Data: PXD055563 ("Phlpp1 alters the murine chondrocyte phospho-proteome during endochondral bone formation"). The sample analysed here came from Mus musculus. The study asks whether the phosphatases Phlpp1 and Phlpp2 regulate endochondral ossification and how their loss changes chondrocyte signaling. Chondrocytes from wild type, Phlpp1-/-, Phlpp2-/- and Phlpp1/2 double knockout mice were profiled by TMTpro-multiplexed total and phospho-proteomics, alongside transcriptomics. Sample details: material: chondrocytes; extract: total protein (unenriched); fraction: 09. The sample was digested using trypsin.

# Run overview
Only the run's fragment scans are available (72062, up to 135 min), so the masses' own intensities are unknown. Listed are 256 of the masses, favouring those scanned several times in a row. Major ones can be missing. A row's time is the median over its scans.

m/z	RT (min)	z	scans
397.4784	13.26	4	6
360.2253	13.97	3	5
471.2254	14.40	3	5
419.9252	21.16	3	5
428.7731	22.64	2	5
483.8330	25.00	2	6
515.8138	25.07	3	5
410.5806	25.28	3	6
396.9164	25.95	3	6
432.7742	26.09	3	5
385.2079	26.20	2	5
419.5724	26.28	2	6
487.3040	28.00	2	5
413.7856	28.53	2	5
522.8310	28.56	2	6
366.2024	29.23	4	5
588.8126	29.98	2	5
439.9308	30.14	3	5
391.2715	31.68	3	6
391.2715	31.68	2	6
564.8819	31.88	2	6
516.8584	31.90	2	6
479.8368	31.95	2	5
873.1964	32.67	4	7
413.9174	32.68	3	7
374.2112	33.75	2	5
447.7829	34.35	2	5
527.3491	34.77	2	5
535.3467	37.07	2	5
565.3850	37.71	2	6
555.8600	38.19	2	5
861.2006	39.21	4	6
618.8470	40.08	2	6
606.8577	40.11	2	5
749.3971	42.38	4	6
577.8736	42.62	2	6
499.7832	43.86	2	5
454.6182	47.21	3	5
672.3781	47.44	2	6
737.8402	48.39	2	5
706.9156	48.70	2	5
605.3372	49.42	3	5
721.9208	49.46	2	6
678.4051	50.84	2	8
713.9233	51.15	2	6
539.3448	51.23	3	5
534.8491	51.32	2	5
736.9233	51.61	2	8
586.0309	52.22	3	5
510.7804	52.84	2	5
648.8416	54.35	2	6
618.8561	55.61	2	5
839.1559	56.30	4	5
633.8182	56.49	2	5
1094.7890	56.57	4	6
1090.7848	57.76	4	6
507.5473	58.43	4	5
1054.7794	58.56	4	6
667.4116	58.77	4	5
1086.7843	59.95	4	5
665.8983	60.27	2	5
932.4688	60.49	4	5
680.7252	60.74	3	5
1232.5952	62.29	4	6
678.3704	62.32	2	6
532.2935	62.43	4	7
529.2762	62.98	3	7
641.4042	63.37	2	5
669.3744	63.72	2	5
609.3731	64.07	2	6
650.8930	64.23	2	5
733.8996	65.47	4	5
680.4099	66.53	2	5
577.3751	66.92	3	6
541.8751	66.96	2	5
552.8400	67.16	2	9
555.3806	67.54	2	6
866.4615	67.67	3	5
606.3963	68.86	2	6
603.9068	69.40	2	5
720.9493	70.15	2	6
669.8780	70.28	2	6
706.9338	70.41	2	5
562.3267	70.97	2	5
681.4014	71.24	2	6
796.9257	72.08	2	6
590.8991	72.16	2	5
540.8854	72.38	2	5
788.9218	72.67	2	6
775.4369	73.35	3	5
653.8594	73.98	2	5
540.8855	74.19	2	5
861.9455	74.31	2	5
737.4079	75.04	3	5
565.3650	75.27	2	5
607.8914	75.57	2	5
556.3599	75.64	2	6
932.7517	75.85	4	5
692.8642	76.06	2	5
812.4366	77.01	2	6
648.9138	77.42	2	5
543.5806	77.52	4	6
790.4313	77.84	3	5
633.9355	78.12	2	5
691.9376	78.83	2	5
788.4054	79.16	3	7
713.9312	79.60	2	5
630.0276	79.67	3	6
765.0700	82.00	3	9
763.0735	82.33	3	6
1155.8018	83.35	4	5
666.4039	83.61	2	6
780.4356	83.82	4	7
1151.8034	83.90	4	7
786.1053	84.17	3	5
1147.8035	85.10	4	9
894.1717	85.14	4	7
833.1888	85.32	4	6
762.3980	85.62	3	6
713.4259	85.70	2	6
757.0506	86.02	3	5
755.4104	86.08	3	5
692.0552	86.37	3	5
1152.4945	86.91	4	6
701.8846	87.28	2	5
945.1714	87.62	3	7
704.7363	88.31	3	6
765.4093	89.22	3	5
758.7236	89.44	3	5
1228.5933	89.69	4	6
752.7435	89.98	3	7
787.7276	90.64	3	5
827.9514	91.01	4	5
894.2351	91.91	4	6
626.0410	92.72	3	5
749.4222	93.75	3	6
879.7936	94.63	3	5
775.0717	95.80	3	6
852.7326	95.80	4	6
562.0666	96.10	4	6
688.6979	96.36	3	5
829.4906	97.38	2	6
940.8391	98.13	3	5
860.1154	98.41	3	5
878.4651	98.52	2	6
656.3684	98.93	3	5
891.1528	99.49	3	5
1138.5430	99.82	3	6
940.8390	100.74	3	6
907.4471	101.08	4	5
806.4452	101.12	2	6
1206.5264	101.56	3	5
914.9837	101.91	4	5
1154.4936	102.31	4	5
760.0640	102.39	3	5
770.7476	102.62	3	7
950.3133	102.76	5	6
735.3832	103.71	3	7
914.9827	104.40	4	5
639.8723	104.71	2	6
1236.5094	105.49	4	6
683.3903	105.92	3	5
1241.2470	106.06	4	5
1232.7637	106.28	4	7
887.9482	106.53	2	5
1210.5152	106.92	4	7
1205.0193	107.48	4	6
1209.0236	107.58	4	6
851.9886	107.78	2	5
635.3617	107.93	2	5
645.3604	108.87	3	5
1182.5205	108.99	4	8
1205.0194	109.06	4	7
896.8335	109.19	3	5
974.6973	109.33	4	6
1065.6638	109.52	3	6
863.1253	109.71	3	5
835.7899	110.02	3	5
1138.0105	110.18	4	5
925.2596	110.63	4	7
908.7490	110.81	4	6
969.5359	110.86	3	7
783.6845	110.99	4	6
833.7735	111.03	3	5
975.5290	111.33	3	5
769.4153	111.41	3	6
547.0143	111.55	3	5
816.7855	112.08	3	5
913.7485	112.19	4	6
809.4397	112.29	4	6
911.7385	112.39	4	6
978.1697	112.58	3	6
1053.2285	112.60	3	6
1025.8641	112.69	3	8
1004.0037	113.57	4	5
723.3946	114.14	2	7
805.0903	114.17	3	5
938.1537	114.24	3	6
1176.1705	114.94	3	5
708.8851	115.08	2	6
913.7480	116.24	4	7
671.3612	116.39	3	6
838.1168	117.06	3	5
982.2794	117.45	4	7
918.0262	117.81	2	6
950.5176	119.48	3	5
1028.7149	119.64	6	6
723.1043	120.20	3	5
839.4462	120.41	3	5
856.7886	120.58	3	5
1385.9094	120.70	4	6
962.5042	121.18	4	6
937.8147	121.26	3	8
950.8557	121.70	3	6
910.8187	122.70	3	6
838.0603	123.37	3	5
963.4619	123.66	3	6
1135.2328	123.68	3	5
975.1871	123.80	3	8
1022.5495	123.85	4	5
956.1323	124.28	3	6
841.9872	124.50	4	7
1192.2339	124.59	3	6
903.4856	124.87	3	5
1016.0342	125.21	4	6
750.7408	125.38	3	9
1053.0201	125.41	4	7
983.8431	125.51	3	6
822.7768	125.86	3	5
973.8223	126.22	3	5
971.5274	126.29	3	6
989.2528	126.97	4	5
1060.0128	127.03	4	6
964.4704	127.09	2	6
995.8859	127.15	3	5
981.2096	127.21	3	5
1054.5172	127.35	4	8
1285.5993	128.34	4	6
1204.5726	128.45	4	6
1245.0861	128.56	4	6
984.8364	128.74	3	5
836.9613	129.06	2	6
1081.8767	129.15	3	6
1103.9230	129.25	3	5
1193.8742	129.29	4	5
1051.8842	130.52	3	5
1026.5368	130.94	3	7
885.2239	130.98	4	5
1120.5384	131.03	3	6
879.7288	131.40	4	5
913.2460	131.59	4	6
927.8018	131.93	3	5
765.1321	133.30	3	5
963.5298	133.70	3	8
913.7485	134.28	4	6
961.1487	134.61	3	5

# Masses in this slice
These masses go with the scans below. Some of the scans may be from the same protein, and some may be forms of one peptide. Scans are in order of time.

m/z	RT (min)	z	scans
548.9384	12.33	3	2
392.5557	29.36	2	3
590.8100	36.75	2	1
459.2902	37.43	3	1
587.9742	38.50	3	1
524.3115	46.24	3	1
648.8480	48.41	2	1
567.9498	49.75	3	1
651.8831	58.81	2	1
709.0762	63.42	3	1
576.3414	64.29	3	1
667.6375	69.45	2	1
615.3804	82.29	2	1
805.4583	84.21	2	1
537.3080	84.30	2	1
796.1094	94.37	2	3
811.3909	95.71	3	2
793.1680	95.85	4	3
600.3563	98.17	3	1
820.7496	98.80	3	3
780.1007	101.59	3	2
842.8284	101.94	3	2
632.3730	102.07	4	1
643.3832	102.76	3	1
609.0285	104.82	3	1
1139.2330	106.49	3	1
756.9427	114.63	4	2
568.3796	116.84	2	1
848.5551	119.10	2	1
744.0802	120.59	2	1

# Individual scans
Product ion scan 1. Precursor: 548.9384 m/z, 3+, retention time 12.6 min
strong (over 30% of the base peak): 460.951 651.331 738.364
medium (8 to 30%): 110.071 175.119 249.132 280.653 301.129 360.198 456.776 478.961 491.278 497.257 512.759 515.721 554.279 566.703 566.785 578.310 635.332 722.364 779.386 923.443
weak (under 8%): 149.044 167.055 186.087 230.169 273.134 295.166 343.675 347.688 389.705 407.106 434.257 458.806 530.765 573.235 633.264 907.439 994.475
Annotation:
- y1 +R, 175.119
- y3 +GQ, 360.198
- y4 +H, 497.257
- y4^2+, 249.132
- y5 +G, 554.279
- y6 +P, 651.331
- y7 +S, 738.364
- y9 +GQ, 923.443
- b1 +(tmtpro)-Q(deam), 434.257
- b2 +G, 491.278
- b3 +S, 578.310
- b4 +G, 635.332
- b5 +S, 722.364
- b6 +G, 779.386
- b7 +Q, 907.439
- b8 +S, 994.475
- internal GQ, 186.087
- imm. H, 110.071
Top candidate: (tmtpro)-Q(deam)GSGSGQSPGHGQR, 99%

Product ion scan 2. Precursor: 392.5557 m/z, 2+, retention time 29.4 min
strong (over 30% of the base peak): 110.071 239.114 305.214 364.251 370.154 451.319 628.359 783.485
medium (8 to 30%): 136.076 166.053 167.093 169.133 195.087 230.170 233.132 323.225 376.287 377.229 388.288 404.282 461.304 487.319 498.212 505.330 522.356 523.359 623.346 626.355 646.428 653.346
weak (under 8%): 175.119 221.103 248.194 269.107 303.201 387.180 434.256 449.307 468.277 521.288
Annotation: nothing assigned
Top candidate: not identified

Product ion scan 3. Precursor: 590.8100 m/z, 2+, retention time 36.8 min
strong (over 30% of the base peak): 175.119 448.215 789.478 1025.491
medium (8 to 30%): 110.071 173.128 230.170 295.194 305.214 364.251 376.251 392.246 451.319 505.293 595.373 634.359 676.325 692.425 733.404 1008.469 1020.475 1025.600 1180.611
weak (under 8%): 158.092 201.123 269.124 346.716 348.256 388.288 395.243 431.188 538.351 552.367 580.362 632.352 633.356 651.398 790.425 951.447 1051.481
Annotation:
- y1 +R, 175.119
- y4 +GSE, 448.215
- y6 +LD, 676.325
- b1 +(tmtpro)-A, 376.251
- b2 +E, 505.293
- b4 +LD, 733.404
- b5 +G, 790.425
- y1-NH3, 158.092
- y4-NH3, 431.188
- a1, 348.256
- prec, 1180.611
- whole tag, 305.214
Top candidate: (tmtpro)-AELDGSER, 99%

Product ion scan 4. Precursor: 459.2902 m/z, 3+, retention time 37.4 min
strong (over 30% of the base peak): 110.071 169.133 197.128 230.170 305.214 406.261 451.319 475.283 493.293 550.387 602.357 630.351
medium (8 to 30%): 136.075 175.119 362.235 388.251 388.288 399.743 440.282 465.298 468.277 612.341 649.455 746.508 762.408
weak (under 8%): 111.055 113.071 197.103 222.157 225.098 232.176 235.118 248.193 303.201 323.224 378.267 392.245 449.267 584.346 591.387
Annotation:
- y1 +K(tmtpro), 451.319
- y2 +V, 550.387
- y3 +V, 649.455
- y4 +P, 746.508
- b1 +(tmtpro)-T, 406.261
- b2 +S, 493.293
- b3 +H, 630.351
- b2-H2O, 475.283
- b3-H2O, 612.341
- a1, 378.267
- a2, 465.298
- a3, 602.357
- internal PV-CO, 169.133
- internal SH-CO, 197.103
- internal PV, 197.128
- internal SH, 225.098
- internal HP, 235.118
- imm. H, 110.071
- whole tag, 305.214
Top candidate: (tmtpro)-TSHPVVK(tmtpro), 99%

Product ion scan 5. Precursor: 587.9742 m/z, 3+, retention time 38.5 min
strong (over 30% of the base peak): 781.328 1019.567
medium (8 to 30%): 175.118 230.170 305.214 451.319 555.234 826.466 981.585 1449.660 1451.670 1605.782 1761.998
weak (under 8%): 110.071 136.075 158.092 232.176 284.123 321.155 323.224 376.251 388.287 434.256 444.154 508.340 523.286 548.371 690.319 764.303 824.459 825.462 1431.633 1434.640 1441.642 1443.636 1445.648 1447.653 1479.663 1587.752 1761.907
Annotation:
- y1 +R, 175.118
- y4 +GC(cam)Y, 555.234
- y6 +PE, 781.328
- b1 +(tmtpro)-E, 434.256
- b3 +K(tmtpro)D, 981.585
- y1-NH3, 158.092
- y2-NH3, 321.155
- y6-NH3, 764.303
- prec, 1761.907
- internal PEG, 284.123
- internal PEGC(cam), 444.154
- imm. Y, 136.075
- whole tag, 305.214
Top candidate: (tmtpro)-EK(tmtpro)DPEGC(cam)YR, 99%

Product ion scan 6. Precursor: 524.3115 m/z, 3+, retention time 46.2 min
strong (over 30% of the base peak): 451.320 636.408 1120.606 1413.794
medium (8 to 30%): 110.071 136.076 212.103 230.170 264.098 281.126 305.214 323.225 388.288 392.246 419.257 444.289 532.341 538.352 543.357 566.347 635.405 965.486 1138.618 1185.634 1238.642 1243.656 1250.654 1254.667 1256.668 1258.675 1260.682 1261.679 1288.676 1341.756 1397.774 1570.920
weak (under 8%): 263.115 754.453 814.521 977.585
Annotation:
- y1 +K(tmtpro), 451.320
- y2 +D, 566.347
- b7, 1120.606
- b2-NH3, 543.357
- b4-NH3, 754.453
- prec, 1570.920
- imm. Y, 136.076
- whole tag, 305.214
Top candidate: (tmtpro)-RVPNAYDK(tmtpro), 90%

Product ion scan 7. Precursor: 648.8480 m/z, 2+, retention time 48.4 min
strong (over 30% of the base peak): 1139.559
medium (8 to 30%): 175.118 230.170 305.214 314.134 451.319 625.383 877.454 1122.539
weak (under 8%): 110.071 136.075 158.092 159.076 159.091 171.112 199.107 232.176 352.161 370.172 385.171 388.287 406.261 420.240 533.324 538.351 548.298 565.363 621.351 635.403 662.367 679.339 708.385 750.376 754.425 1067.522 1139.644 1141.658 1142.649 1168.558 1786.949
Annotation:
- y1 +R, 175.118
- y8, 877.454
- b1 +(tmtpro)-D, 420.240
- b2 +Q, 548.298
- b3 +M, 679.339
- b4 +A, 750.376
- y1-NH3, 158.092
- whole tag, 305.214
Top candidate: (tmtpro)-DQMAITGTR, 90%

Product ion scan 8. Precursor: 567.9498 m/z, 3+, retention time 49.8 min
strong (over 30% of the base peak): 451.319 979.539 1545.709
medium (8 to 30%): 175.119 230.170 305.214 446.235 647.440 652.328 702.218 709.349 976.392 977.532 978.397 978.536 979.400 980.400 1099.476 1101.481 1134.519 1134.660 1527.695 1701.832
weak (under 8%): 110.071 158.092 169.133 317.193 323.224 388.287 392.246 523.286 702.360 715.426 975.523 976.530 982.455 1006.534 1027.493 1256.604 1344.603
Annotation:
- y1 +R, 175.119
- y3 +AA, 317.193
- y4 +E, 446.235
- y10, 982.455
- b10, 1256.604
- y1-NH3, 158.092
- prec, 1701.832
- whole tag, 305.214
Top candidate: (tmtpro)-AQSELSGAADEAAR with a sodium ion in place of a proton (+21.982 Da); the site is not settled, 40%

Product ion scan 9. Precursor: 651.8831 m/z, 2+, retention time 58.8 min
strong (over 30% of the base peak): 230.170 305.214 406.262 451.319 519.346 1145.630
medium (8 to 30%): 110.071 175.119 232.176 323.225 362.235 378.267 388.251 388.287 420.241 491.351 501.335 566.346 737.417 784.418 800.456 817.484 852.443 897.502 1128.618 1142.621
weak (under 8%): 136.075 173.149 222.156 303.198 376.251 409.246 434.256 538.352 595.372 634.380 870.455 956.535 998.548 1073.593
Annotation: nothing assigned
Top candidate: unidentified

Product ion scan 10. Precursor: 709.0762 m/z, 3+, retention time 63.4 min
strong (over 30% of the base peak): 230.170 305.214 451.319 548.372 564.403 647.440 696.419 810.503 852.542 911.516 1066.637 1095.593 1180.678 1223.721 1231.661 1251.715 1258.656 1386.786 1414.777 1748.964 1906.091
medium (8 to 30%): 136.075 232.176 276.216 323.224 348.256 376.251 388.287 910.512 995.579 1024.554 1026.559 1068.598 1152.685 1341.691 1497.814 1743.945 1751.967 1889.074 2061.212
Annotation:
- y1 +K(tmtpro), 451.319
- y2 +I, 564.403
- b2 +(tmtpro)-K(tmtpro)D, 852.542
- b4 +VD, 1066.637
- b5 +N, 1180.678
- b6 +A, 1251.715
- b7 +Y, 1414.777
- y3-CH4SO, 647.440
- y4-CH4SO, 810.503
- y6-CH4SO, 995.579
- b8-CH4SO, 1497.814
- a5, 1152.685
- a6, 1223.721
- a7, 1386.786
- imm. Y, 136.075
- whole tag, 305.214
Top candidate: (tmtpro)-K(tmtpro)DVDNAYM(ox)IK(tmtpro), 99%

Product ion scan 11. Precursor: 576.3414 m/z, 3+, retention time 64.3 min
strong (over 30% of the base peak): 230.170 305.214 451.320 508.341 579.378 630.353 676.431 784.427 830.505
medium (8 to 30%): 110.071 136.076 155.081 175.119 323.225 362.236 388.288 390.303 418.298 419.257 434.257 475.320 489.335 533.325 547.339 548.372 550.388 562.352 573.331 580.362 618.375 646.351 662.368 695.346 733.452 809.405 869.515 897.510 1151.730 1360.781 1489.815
Annotation:
- y1 +K(tmtpro), 451.320
- y2 +G, 508.341
- y3 +A, 579.378
- y4 +P, 676.431
- y5 +G, 733.452
- y6 +P, 830.505
- b1 +(tmtpro)-G, 362.236
- b2 +G, 419.257
- b4 +PG, 573.331
- b5 +G, 630.353
- b7 +PG, 784.427
- b8 +L, 897.510
- y3-NH3, 562.352
- a8, 869.515
- internal GP, 155.081
- whole tag, 305.214
Top candidate: (tmtpro)-GGPGGPGLPGPAGK(tmtpro), 99%

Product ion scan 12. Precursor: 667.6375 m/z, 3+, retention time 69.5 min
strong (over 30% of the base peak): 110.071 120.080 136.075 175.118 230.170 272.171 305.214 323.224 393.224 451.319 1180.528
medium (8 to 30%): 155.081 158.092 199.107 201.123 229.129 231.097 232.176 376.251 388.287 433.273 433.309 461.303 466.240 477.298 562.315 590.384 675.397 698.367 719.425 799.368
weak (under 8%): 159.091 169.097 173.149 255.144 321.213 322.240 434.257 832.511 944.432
Annotation: nothing assigned
Top candidate: no reliable match

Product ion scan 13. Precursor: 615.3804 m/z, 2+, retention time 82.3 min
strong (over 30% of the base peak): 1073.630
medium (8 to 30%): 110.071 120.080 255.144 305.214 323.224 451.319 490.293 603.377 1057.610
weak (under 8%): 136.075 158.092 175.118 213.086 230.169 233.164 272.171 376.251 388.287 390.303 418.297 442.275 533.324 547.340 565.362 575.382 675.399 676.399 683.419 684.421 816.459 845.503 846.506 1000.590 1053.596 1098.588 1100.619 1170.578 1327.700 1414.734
Annotation:
- y1 +R, 175.118
- y2 +P, 272.171
- y4 +GI, 442.275
- y6 +QL, 683.419
- b1 +(tmtpro)-L, 418.297
- b2 +E, 547.340
- b3 +Q, 675.399
- b5 +LG, 845.503
- y1-NH3, 158.092
- y2-NH3, 255.144
- a1, 390.303
- whole tag, 305.214
Top candidate: (tmtpro)-LEQLGIPR, 90%

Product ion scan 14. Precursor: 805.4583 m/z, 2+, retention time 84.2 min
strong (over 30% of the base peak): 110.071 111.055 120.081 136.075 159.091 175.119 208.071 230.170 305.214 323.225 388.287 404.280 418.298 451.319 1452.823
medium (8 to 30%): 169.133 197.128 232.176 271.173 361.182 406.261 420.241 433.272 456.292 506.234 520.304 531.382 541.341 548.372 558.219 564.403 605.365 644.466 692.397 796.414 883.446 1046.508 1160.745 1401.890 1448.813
Annotation:
- y1 +K(tmtpro), 451.319
- y2 +L, 564.403
- b1 +(tmtpro)-Q, 433.272
- b2 +S, 520.304
- b4 +FE, 796.414
- b5 +S, 883.446
- b6 +Y, 1046.508
- imm. F, 120.081
- imm. Y, 136.075
- whole tag, 305.214
Top candidate: (tmtpro)-QSFESYLK(tmtpro), 99%

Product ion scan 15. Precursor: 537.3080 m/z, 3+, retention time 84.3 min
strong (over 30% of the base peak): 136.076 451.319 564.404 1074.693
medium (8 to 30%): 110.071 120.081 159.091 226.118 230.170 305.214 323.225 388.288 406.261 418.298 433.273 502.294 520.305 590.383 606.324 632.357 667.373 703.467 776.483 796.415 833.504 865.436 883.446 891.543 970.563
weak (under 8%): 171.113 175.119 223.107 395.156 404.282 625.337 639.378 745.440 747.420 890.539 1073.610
The same neutral mass as scan 14, in a different charge state and at about the same time. The peaks in common include scan 14's b1, b2, b4, b5, y1 and y2.
Annotation:
- y1 +K(tmtpro), 451.319
- y2 +L, 564.404
- b1 +(tmtpro)-Q, 433.273
- b2 +S, 520.305
- b3 +F, 667.373
- b4 +E, 796.415
- b5 +S, 883.446
- b2-H2O, 502.294
- b5-H2O, 865.436
- a3, 639.378
- imm. F, 120.081
- imm. Y, 136.076
- whole tag, 305.214
Top candidate: (tmtpro)-QSFESYLK(tmtpro), 99%

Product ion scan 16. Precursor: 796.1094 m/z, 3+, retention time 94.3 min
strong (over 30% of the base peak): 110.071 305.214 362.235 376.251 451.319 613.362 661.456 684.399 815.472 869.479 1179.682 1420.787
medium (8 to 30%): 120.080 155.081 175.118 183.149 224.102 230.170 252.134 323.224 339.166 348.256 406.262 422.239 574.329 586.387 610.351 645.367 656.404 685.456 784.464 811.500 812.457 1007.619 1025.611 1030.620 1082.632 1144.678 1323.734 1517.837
Annotation:
- y1 +R, 175.118
- y6, 574.329
- y7 +A, 645.367
- y9 +GI, 815.472
- y11 +PL, 1025.611
- y12 +G, 1082.632
- y13 +P, 1179.682
- y15 +GS, 1323.734
- y16 +P, 1420.787
- y17 +P, 1517.837
- b1 +(tmtpro)-G, 362.235
- b4 +PPG, 613.362
- b5 +A, 684.399
- b6 +Q, 812.457
- b7 +G, 869.479
- a5, 656.404
- a6, 784.464
- internal PG, 155.081
- internal PPG, 252.134
- internal PPGS, 339.166
- internal PGPLG, 422.239
- whole tag, 305.214
Top candidate: (tmtpro)-GPPGAQGPPGSPGPLGIAGLTGAR, 99%

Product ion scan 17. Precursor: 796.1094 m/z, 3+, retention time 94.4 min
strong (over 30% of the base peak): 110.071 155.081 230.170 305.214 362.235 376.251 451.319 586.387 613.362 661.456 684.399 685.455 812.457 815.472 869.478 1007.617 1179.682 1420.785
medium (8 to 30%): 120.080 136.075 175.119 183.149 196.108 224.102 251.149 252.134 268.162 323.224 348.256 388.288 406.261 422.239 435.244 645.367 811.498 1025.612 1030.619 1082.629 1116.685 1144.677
Same precursor as scan 16 and at about the same time. Shared peaks include that scan's b7, y1, y7, y9, y11, y12, y13 and y16.
Annotation:
- y1 +R, 175.119
- y7, 645.367
- y9 +GI, 815.472
- y11 +PL, 1025.612
- y12 +G, 1082.629
- y13 +P, 1179.682
- y16 +PGS, 1420.785
- b1 +(tmtpro)-G, 362.235
- b4 +PPG, 613.362
- b5 +A, 684.399
- b6 +Q, 812.457
- b7 +G, 869.478
- internal PPG, 252.134
- internal PGPLG, 422.239
- whole tag, 305.214
Top candidate: (tmtpro)-GPPGAQGPPGSPGPLGIAGLTGAR, 99%

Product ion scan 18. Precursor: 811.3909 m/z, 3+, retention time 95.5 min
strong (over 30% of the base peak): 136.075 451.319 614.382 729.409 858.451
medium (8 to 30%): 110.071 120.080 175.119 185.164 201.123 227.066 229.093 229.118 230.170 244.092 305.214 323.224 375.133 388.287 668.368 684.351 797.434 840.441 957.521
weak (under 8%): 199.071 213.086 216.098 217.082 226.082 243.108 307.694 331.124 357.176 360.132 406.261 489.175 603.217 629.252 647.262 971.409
Annotation:
- y1 +K(tmtpro), 451.319
- y2 +Y, 614.382
- y2^2+, 307.694
- y3 +D, 729.409
- y4 +E, 858.451
- y5 +V, 957.521
- b6, 647.262
- y4-H2O, 840.441
- b6-H2O, 629.252
- b9-NH3, 971.409
- internal SE-H2O, 199.071
- internal DL-CO, 201.123
- internal SQ, 216.098
- internal SE, 217.082
- internal NN, 229.093
- internal DL, 229.118
- internal QN, 243.108
- internal QD, 244.092
- internal NSE, 331.124
- internal ELN, 357.176
- internal NNM, 360.132
- internal MQD, 375.133
- internal NMQD, 489.175
- imm. Y, 136.075
- whole tag, 305.214
Top candidate: TSQNSELNNMQDLVEDYK(tmtpro), 90%

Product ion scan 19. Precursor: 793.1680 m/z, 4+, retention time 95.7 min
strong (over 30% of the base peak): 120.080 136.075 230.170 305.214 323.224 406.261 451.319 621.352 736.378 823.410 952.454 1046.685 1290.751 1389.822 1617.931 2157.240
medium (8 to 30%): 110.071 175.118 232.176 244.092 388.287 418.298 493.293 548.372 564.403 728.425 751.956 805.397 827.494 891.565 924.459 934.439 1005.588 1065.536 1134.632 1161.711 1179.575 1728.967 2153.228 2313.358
Annotation:
- y1 +K(tmtpro), 451.319
- y3 +YK(tmtpro), 1046.685
- y4 +D, 1161.711
- y5 +E, 1290.751
- y6 +V, 1389.822
- y7^2+ +L, 751.956
- y8 +D, 1617.931
- b1 +(tmtpro)-T, 406.261
- b2 +S, 493.293
- b3 +Q, 621.352
- b4 +N(deam), 736.378
- b5 +S, 823.410
- b6 +E, 952.454
- b7 +L, 1065.536
- b8 +N, 1179.575
- y9-NH3, 1728.967
- b5-H2O, 805.397
- b6-H2O, 934.439
- a6, 924.459
- internal QN(deam), 244.092
- imm. Y, 136.075
- whole tag, 305.214
Top candidate: (tmtpro)-TSQN(deam)SELNNMQDLVEDYK(tmtpro)K(tmtpro), 99%

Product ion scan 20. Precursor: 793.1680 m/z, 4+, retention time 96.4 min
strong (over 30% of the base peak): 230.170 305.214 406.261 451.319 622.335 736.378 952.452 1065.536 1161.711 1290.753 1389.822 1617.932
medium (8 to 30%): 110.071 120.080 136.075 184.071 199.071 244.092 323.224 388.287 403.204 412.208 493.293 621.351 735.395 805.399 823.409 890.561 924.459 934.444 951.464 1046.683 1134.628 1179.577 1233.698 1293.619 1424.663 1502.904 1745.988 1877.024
Same precursor as scan 19. Shared peaks include scan 19's b7, b8, y1, y3, y4, y5, y6 and y8.
Annotation:
- y1 +K(tmtpro), 451.319
- y3 +YK(tmtpro), 1046.683
- y4 +D, 1161.711
- y5 +E, 1290.753
- y6 +V, 1389.822
- y7 +L, 1502.904
- y8 +D, 1617.932
- y9 +Q, 1745.988
- y10 +M, 1877.024
- b1 +(tmtpro)-T, 406.261
- b2 +S, 493.293
- b3 +Q, 621.351
- b4 +N(deam), 736.378
- b5 +S, 823.409
- b6 +E, 952.452
- b7 +L, 1065.536
- b8 +N, 1179.577
- b9 +N, 1293.619
- b10 +M, 1424.663
- b5-H2O, 805.399
- b6-H2O, 934.444
- a6, 924.459
- internal QN(deam), 244.092
- imm. Y, 136.075
- whole tag, 305.214
Top candidate: (tmtpro)-TSQN(deam)SELNNMQDLVEDYK(tmtpro)K(tmtpro), 90%; or (tmtpro)-TSQ(deam)NSELNNMQDLVEDYK(tmtpro)K(tmtpro), 10%
These differ only in where the modification sits.

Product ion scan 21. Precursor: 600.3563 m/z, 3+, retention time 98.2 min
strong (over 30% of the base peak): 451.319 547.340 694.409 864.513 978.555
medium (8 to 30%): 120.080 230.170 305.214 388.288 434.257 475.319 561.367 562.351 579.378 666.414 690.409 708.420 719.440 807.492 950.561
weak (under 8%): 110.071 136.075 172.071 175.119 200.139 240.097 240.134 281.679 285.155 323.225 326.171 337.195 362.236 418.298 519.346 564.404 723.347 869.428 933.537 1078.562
Annotation:
- y1 +K(tmtpro), 451.319
- y2 +Q, 579.378
- y3 +E, 708.420
- b1 +(tmtpro)-E, 434.257
- b2 +L, 547.340
- b3 +F, 694.409
- b4 +L, 807.492
- b5 +G, 864.513
- b6 +N, 978.555
- y2-H2O, 561.367
- y2-NH3, 562.351
- y2-NH3^2+, 281.679
- y3-H2O, 690.409
- a2, 519.346
- a3, 666.414
- a6, 950.561
- internal GN, 172.071
- internal LGN, 285.155
- imm. F, 120.080
- whole tag, 305.214
Top candidate: (tmtpro)-ELFLGNIEQK(tmtpro), 99%

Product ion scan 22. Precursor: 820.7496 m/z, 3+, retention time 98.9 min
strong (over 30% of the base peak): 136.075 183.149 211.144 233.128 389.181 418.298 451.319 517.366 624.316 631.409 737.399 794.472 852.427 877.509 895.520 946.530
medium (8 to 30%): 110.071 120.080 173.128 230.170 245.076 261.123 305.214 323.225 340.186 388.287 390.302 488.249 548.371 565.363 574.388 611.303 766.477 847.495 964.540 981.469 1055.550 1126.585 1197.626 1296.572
Annotation:
- y1 +K(tmtpro), 451.319
- y2 +N, 565.363
- y5 +GPQ, 847.495
- b3 +(tmtpro)-GMM, 624.316
- b4 +I, 737.399
- b5 +D, 852.427
- b6 +E, 981.469
- b9 +ADE, 1296.572
- imm. F, 120.080
- whole tag, 305.214
Top candidate: (tmtpro)-GMMIDEADEFVAGPQNK(tmtpro), 99%

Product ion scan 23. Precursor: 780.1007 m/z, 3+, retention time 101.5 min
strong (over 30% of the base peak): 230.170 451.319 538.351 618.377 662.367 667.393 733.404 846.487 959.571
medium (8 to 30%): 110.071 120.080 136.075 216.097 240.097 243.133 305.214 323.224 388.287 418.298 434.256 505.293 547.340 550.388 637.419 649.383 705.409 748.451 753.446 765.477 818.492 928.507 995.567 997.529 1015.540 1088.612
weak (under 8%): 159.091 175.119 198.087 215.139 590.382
Annotation:
- y1 +K(tmtpro), 451.319
- y2 +V, 550.388
- y3 +S, 637.419
- y4 +Q, 765.477
- y6 +TE, 995.567
- b1 +(tmtpro)-E, 434.256
- b2 +A, 505.293
- b3 +L, 618.377
- b5 +YF, 928.507
- b6 +S, 1015.540
- y4-NH3, 748.451
- b6-H2O, 997.529
- a3, 590.382
- internal TN-H2O, 198.087
- internal LT, 215.139
- internal TN, 216.097
- imm. F, 120.080
- imm. Y, 136.075
- whole tag, 305.214
Top candidate: (tmtpro)-EALYFSLTNTEQSVK(tmtpro), 99%

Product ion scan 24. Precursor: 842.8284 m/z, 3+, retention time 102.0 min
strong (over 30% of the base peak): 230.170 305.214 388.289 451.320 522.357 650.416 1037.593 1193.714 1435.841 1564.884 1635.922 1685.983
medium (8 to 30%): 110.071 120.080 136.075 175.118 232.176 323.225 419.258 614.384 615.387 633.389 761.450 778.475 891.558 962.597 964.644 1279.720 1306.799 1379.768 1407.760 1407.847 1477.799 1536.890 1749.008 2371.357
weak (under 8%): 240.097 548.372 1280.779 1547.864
Annotation:
- y1 +K(tmtpro), 451.320
- y2 +A, 522.357
- y3 +Q, 650.416
- y4 +Q, 778.475
- y5 +L, 891.558
- y6 +A, 962.597
- b1 +(tmtpro)-N, 419.258
- b3 +K(tmtpro)L, 964.644
- b5 +ND, 1193.714
- b6 +L, 1306.799
- b7 +E, 1435.841
- b8 +E, 1564.884
- b9 +A, 1635.922
- b10 +L, 1749.008
- y3-NH3, 633.389
- y4-NH3, 761.450
- b8-NH3, 1547.864
- a7, 1407.847
- a8, 1536.890
- whole tag, 305.214
Top candidate: (tmtpro)-NK(tmtpro)LNDLEEALQQAK(tmtpro), 99%

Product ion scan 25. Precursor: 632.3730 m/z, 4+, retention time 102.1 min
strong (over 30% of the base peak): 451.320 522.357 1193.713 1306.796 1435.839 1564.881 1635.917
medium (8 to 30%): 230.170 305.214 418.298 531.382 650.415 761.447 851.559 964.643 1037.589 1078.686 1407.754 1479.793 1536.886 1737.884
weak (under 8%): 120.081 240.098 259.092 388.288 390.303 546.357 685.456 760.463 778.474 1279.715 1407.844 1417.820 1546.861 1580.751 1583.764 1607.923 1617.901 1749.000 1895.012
Same neutral mass as scan 24, at another charge and at about the same time. The peaks in common include scan 24's b7, b8, b9, b10, y1, y2, y3 and y4.
Annotation:
- y1 +K(tmtpro), 451.320
- y2 +A, 522.357
- y3 +Q, 650.415
- y4 +Q, 778.474
- b2 +(tmtpro)-NK(tmtpro), 851.559
- b3 +L, 964.643
- b4 +N, 1078.686
- b5 +D, 1193.713
- b6 +L, 1306.796
- b7 +E, 1435.839
- b8 +E, 1564.881
- b9 +A, 1635.917
- b10 +L, 1749.000
- y4-H2O, 760.463
- y4-NH3, 761.447
- b7-H2O, 1417.820
- b8-H2O, 1546.861
- b9-H2O, 1617.901
- a7, 1407.844
- a8, 1536.886
- a9, 1607.923
- internal EE, 259.092
- whole tag, 305.214
Top candidate: (tmtpro)-NK(tmtpro)LNDLEEALQQAK(tmtpro), 99%

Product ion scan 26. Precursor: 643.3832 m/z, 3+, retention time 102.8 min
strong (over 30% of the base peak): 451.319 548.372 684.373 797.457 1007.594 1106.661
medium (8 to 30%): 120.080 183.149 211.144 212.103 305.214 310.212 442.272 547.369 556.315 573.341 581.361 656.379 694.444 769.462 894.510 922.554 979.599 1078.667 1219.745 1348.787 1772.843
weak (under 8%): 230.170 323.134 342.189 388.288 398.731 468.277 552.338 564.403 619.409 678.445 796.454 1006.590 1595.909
Annotation:
- y1 +K(tmtpro), 451.319
- y2 +I, 564.403
- y3 +N, 678.445
- y6 +EAQ, 1006.590
- b1 +(tmtpro)-Y, 468.277
- b2 +L, 581.361
- b3 +I, 694.444
- b5 +LD, 922.554
- whole tag, 305.214
Top candidate: (tmtpro)-YLILDEAQNIK(tmtpro), 99%

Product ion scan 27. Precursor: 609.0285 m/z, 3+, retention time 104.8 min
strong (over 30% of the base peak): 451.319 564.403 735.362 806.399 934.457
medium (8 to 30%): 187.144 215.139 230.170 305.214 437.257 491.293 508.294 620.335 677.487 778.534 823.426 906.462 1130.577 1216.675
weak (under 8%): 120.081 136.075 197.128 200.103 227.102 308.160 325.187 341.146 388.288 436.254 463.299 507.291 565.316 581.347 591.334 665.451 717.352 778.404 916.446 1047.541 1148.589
Annotation:
- y1 +K(tmtpro), 451.319
- y2 +L, 564.403
- y3 +L, 677.487
- y4 +T, 778.534
- b1 +(tmtpro)-W, 491.293
- b2 +E, 620.335
- b3 +D, 735.362
- b4 +A, 806.399
- b5 +Q, 934.457
- b6 +I, 1047.541
- b7 +T, 1148.589
- b3-H2O, 717.352
- b5-H2O, 916.446
- b7-H2O, 1130.577
- a1, 463.299
- a4, 778.404
- a5, 906.462
- internal IT-CO, 187.144
- internal IT-H2O, 197.128
- internal AQ, 200.103
- internal IT, 215.139
- whole tag, 305.214
Top candidate: (tmtpro)-WEDAQITLLK(tmtpro), 99%

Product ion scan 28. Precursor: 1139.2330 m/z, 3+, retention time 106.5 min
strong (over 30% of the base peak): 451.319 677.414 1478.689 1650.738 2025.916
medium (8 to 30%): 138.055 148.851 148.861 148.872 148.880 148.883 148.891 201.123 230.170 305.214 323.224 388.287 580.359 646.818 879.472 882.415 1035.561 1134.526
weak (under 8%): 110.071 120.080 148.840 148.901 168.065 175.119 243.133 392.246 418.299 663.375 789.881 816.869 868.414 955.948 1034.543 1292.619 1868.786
Annotation:
- y1 +K(tmtpro), 451.319
- y2 +E, 580.359
- y3 +P, 677.414
- y5 +SD, 879.472
- y7 +GV, 1035.561
- b1 +(tmtpro)-S, 392.246
- b3 +RD, 663.375
- b6 +EIE, 1034.543
- b8 +EE, 1292.619
- b8^2+, 646.818
- b10 +AN(deam), 1478.689
- b12 +GD, 1650.738
- b13^2+ +I, 882.415
- b14^2+ +F, 955.948
- b15 +D, 2025.916
- b17^2+ +IE, 1134.526
- b12-H2O^2+, 816.869
- internal EI, 243.133
- imm. F, 120.080
- whole tag, 305.214
Top candidate: (tmtpro)-SRDEIEEEAN(deam)GDIFDIEIGVSDPEK(tmtpro), 98%

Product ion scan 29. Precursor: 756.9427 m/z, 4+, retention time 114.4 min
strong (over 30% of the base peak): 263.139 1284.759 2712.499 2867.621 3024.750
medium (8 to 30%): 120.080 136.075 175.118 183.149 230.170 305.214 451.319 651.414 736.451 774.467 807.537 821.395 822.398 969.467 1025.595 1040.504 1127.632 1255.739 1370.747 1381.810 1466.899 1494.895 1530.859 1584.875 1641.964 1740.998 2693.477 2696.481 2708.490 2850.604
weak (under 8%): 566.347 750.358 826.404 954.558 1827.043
Annotation:
- y1 +R, 175.118
- y4 +SLK(tmtpro), 807.537
- y8, 1255.739
- y10 +FQ, 1530.859
- y12 +PI, 1740.998
- b9, 1284.759
- b10 +P, 1381.810
- b11 +I, 1494.895
- b12 +F, 1641.964
- b14 +QG, 1827.043
- a11, 1466.899
- prec, 3024.750
- imm. F, 120.080
- imm. Y, 136.075
- whole tag, 305.214
Top candidate: (tmtpro)-VGTRPINLEPIFQGYIDSLK(tmtpro)R, 90%

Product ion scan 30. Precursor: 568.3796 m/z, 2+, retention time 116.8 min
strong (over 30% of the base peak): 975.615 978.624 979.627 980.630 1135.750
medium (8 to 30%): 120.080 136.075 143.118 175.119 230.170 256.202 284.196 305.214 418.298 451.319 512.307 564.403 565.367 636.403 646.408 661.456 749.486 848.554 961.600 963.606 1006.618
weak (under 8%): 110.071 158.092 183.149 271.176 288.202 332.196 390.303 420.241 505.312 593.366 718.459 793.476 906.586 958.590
Annotation:
- y1 +R, 175.119
- y2 +L, 288.202
- y6, 718.459
- b1 +(tmtpro)-L, 418.298
- b2 +F, 565.367
- b3 +A, 636.403
- b4 +L, 749.486
- b5 +V, 848.554
- y1-NH3, 158.092
- y2-NH3, 271.176
- a1, 390.303
- prec, 1135.750
- internal ALV, 284.196
- internal FAL, 332.196
- imm. F, 120.080
- whole tag, 305.214
Top candidate: (tmtpro)-LFALVLR, 99%

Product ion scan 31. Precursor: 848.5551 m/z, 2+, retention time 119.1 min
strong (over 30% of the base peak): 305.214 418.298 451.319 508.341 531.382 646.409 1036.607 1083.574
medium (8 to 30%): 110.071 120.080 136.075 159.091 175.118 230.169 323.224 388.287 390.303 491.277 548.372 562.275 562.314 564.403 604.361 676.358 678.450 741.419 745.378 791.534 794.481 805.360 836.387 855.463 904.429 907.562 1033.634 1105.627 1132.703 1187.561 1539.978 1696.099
Annotation:
- y1 +K(tmtpro), 451.319
- y2 +I, 564.403
- b1 +(tmtpro)-L, 418.298
- b2 +I, 531.382
- b3 +F, 678.450
- b4 +L, 791.534
- b6 +QN, 1033.634
- b7 +V, 1132.703
- a1, 390.303
- prec, 1696.099
- imm. F, 120.080
- whole tag, 305.214
Top candidate: (tmtpro)-LIFLQNVIK(tmtpro), 99%

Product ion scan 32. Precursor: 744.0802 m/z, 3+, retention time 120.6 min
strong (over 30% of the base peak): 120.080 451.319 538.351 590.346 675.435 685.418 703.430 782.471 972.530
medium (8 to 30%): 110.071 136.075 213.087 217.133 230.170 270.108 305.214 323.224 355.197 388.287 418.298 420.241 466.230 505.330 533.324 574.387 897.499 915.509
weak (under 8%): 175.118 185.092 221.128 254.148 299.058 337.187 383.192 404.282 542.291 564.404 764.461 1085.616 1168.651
Annotation:
- y1 +K(tmtpro), 451.319
- y2 +S, 538.351
- y3 +F, 685.418
- y4 +P, 782.471
- y5 +D, 897.499
- b1 +(tmtpro)-D, 420.241
- b2 +I, 533.324
- b3 +G, 590.346
- b4 +L, 703.430
- b6 +PN(deam), 915.509
- b7 +G, 972.530
- b8 +L, 1085.616
- y4-H2O, 764.461
- b9-H2O, 1168.651
- a2, 505.330
- a4, 675.435
- internal PN(deam)-CO, 185.092
- internal PN(deam), 213.087
- internal PN(deam)G, 270.108
- internal GLPN(deam), 383.192
- imm. F, 120.080
- whole tag, 305.214
Top candidate: (tmtpro)-DIGLPN(deam)GLTFDPFSK(tmtpro), 98%

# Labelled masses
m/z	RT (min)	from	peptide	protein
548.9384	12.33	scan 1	(tmtpro)-Q(deam)GSGSGQSPGHGQR	HRNR of Homo sapiens, a contaminant
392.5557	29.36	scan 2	unassigned	-
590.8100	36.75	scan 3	(tmtpro)-AELDGSER	Nid2
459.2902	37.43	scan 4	(tmtpro)-TSHPVVK(tmtpro)	Ints6
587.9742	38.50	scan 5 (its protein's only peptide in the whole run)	(tmtpro)-EK(tmtpro)DPEGC(cam)YR	Coa7 (rests on one peptide)
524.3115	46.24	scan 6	(tmtpro)-RVPNAYDK(tmtpro)	Crk
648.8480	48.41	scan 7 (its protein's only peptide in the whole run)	(tmtpro)-DQMAITGTR	Zhx2 (rests on one peptide)
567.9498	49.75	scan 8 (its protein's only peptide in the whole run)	(tmtpro)-AQSELSGAADEAAR + a sodium ion in place of a proton (+21.982 Da) (site open) (only a guess)	Atp5f1d, if the peptide is right (rests on one peptide)
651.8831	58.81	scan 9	unassigned	-
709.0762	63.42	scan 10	(tmtpro)-K(tmtpro)DVDNAYM(ox)IK(tmtpro)	KRT2 of Homo sapiens (or a close relative), a contaminant
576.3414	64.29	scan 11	(tmtpro)-GGPGGPGLPGPAGK(tmtpro)	Col3a1
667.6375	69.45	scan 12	unassigned	-
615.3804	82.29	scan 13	(tmtpro)-LEQLGIPR	Arhgap1
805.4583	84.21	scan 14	(tmtpro)-QSFESYLK(tmtpro)	Ints6
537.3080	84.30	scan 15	(tmtpro)-QSFESYLK(tmtpro)	Ints6
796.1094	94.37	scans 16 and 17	(tmtpro)-GPPGAQGPPGSPGPLGIAGLTGAR	Col3a1
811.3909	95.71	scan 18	TSQNSELNNMQDLVEDYK(tmtpro)	KRT2 of Homo sapiens (or a close relative), a contaminant
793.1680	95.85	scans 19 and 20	(tmtpro)-TSQN(deam)SELNNMQDLVEDYK(tmtpro)K(tmtpro)	KRT2 of Homo sapiens (or a close relative), a contaminant
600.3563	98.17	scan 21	(tmtpro)-ELFLGNIEQK(tmtpro)	Acad9
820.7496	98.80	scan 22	(tmtpro)-GMMIDEADEFVAGPQNK(tmtpro)	Ints6
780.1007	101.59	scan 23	(tmtpro)-EALYFSLTNTEQSVK(tmtpro)	Nid2
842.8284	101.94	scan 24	(tmtpro)-NK(tmtpro)LNDLEEALQQAK(tmtpro)	KRT2 of Homo sapiens (or a close relative), a contaminant
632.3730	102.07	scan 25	(tmtpro)-NK(tmtpro)LNDLEEALQQAK(tmtpro)	KRT2 of Homo sapiens (or a close relative), a contaminant
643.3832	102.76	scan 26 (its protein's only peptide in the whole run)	(tmtpro)-YLILDEAQNIK(tmtpro)	Srcap (rests on one peptide)
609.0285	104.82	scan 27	(tmtpro)-WEDAQITLLK(tmtpro)	Snx2
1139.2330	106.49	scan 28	(tmtpro)-SRDEIEEEAN(deam)GDIFDIEIGVSDPEK(tmtpro)	Snx2
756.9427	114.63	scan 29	(tmtpro)-VGTRPINLEPIFQGYIDSLK(tmtpro)R	KRT2 of Homo sapiens (or a close relative), a contaminant
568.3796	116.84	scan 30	(tmtpro)-LFALVLR	Ints6 (or a close relative)
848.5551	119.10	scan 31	(tmtpro)-LIFLQNVIK(tmtpro)	Ints6
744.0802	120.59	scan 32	(tmtpro)-DIGLPN(deam)GLTFDPFSK(tmtpro)	Nid2

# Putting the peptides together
- Scans 3, 23 and 32: 3 peptides of Nidogen-2 (Nid2, O88322). These scans cover residues 239-253, 1241-1248 and 1300-1314 of its 1403 residues.
- Scans 4, 14, 15, 22, 30 and 31: 5 peptides of Integrator complex subunit 6 (Ints6, Q6PCM2). These scans cover residues 168-174, 302-308, 410-417, 624-640 and 841-849 of its 883 residues. 1 of the peptides could also come from a close relative.
- Scans 10, 18, 19, 20, 24, 25 and 29: 5 peptides of Keratin, type II cytoskeletal 2 epidermal (KRT2, P35908, Homo sapiens), a common contaminant. These scans cover residues 218-238, 248-266, 287-296 and 440-453 of its 639 residues.
- Scans 11, 16 and 17: 2 peptides of Collagen alpha-1(III) chain (Col3a1, P08121). These scans cover residues 596-609 and 932-955 of its 1464 residues.
- Scans 27 and 28: 2 peptides of Sorting nexin-2 (Snx2, Q9CWK8). These scans cover residues 127-151 and 417-426 of its 519 residues.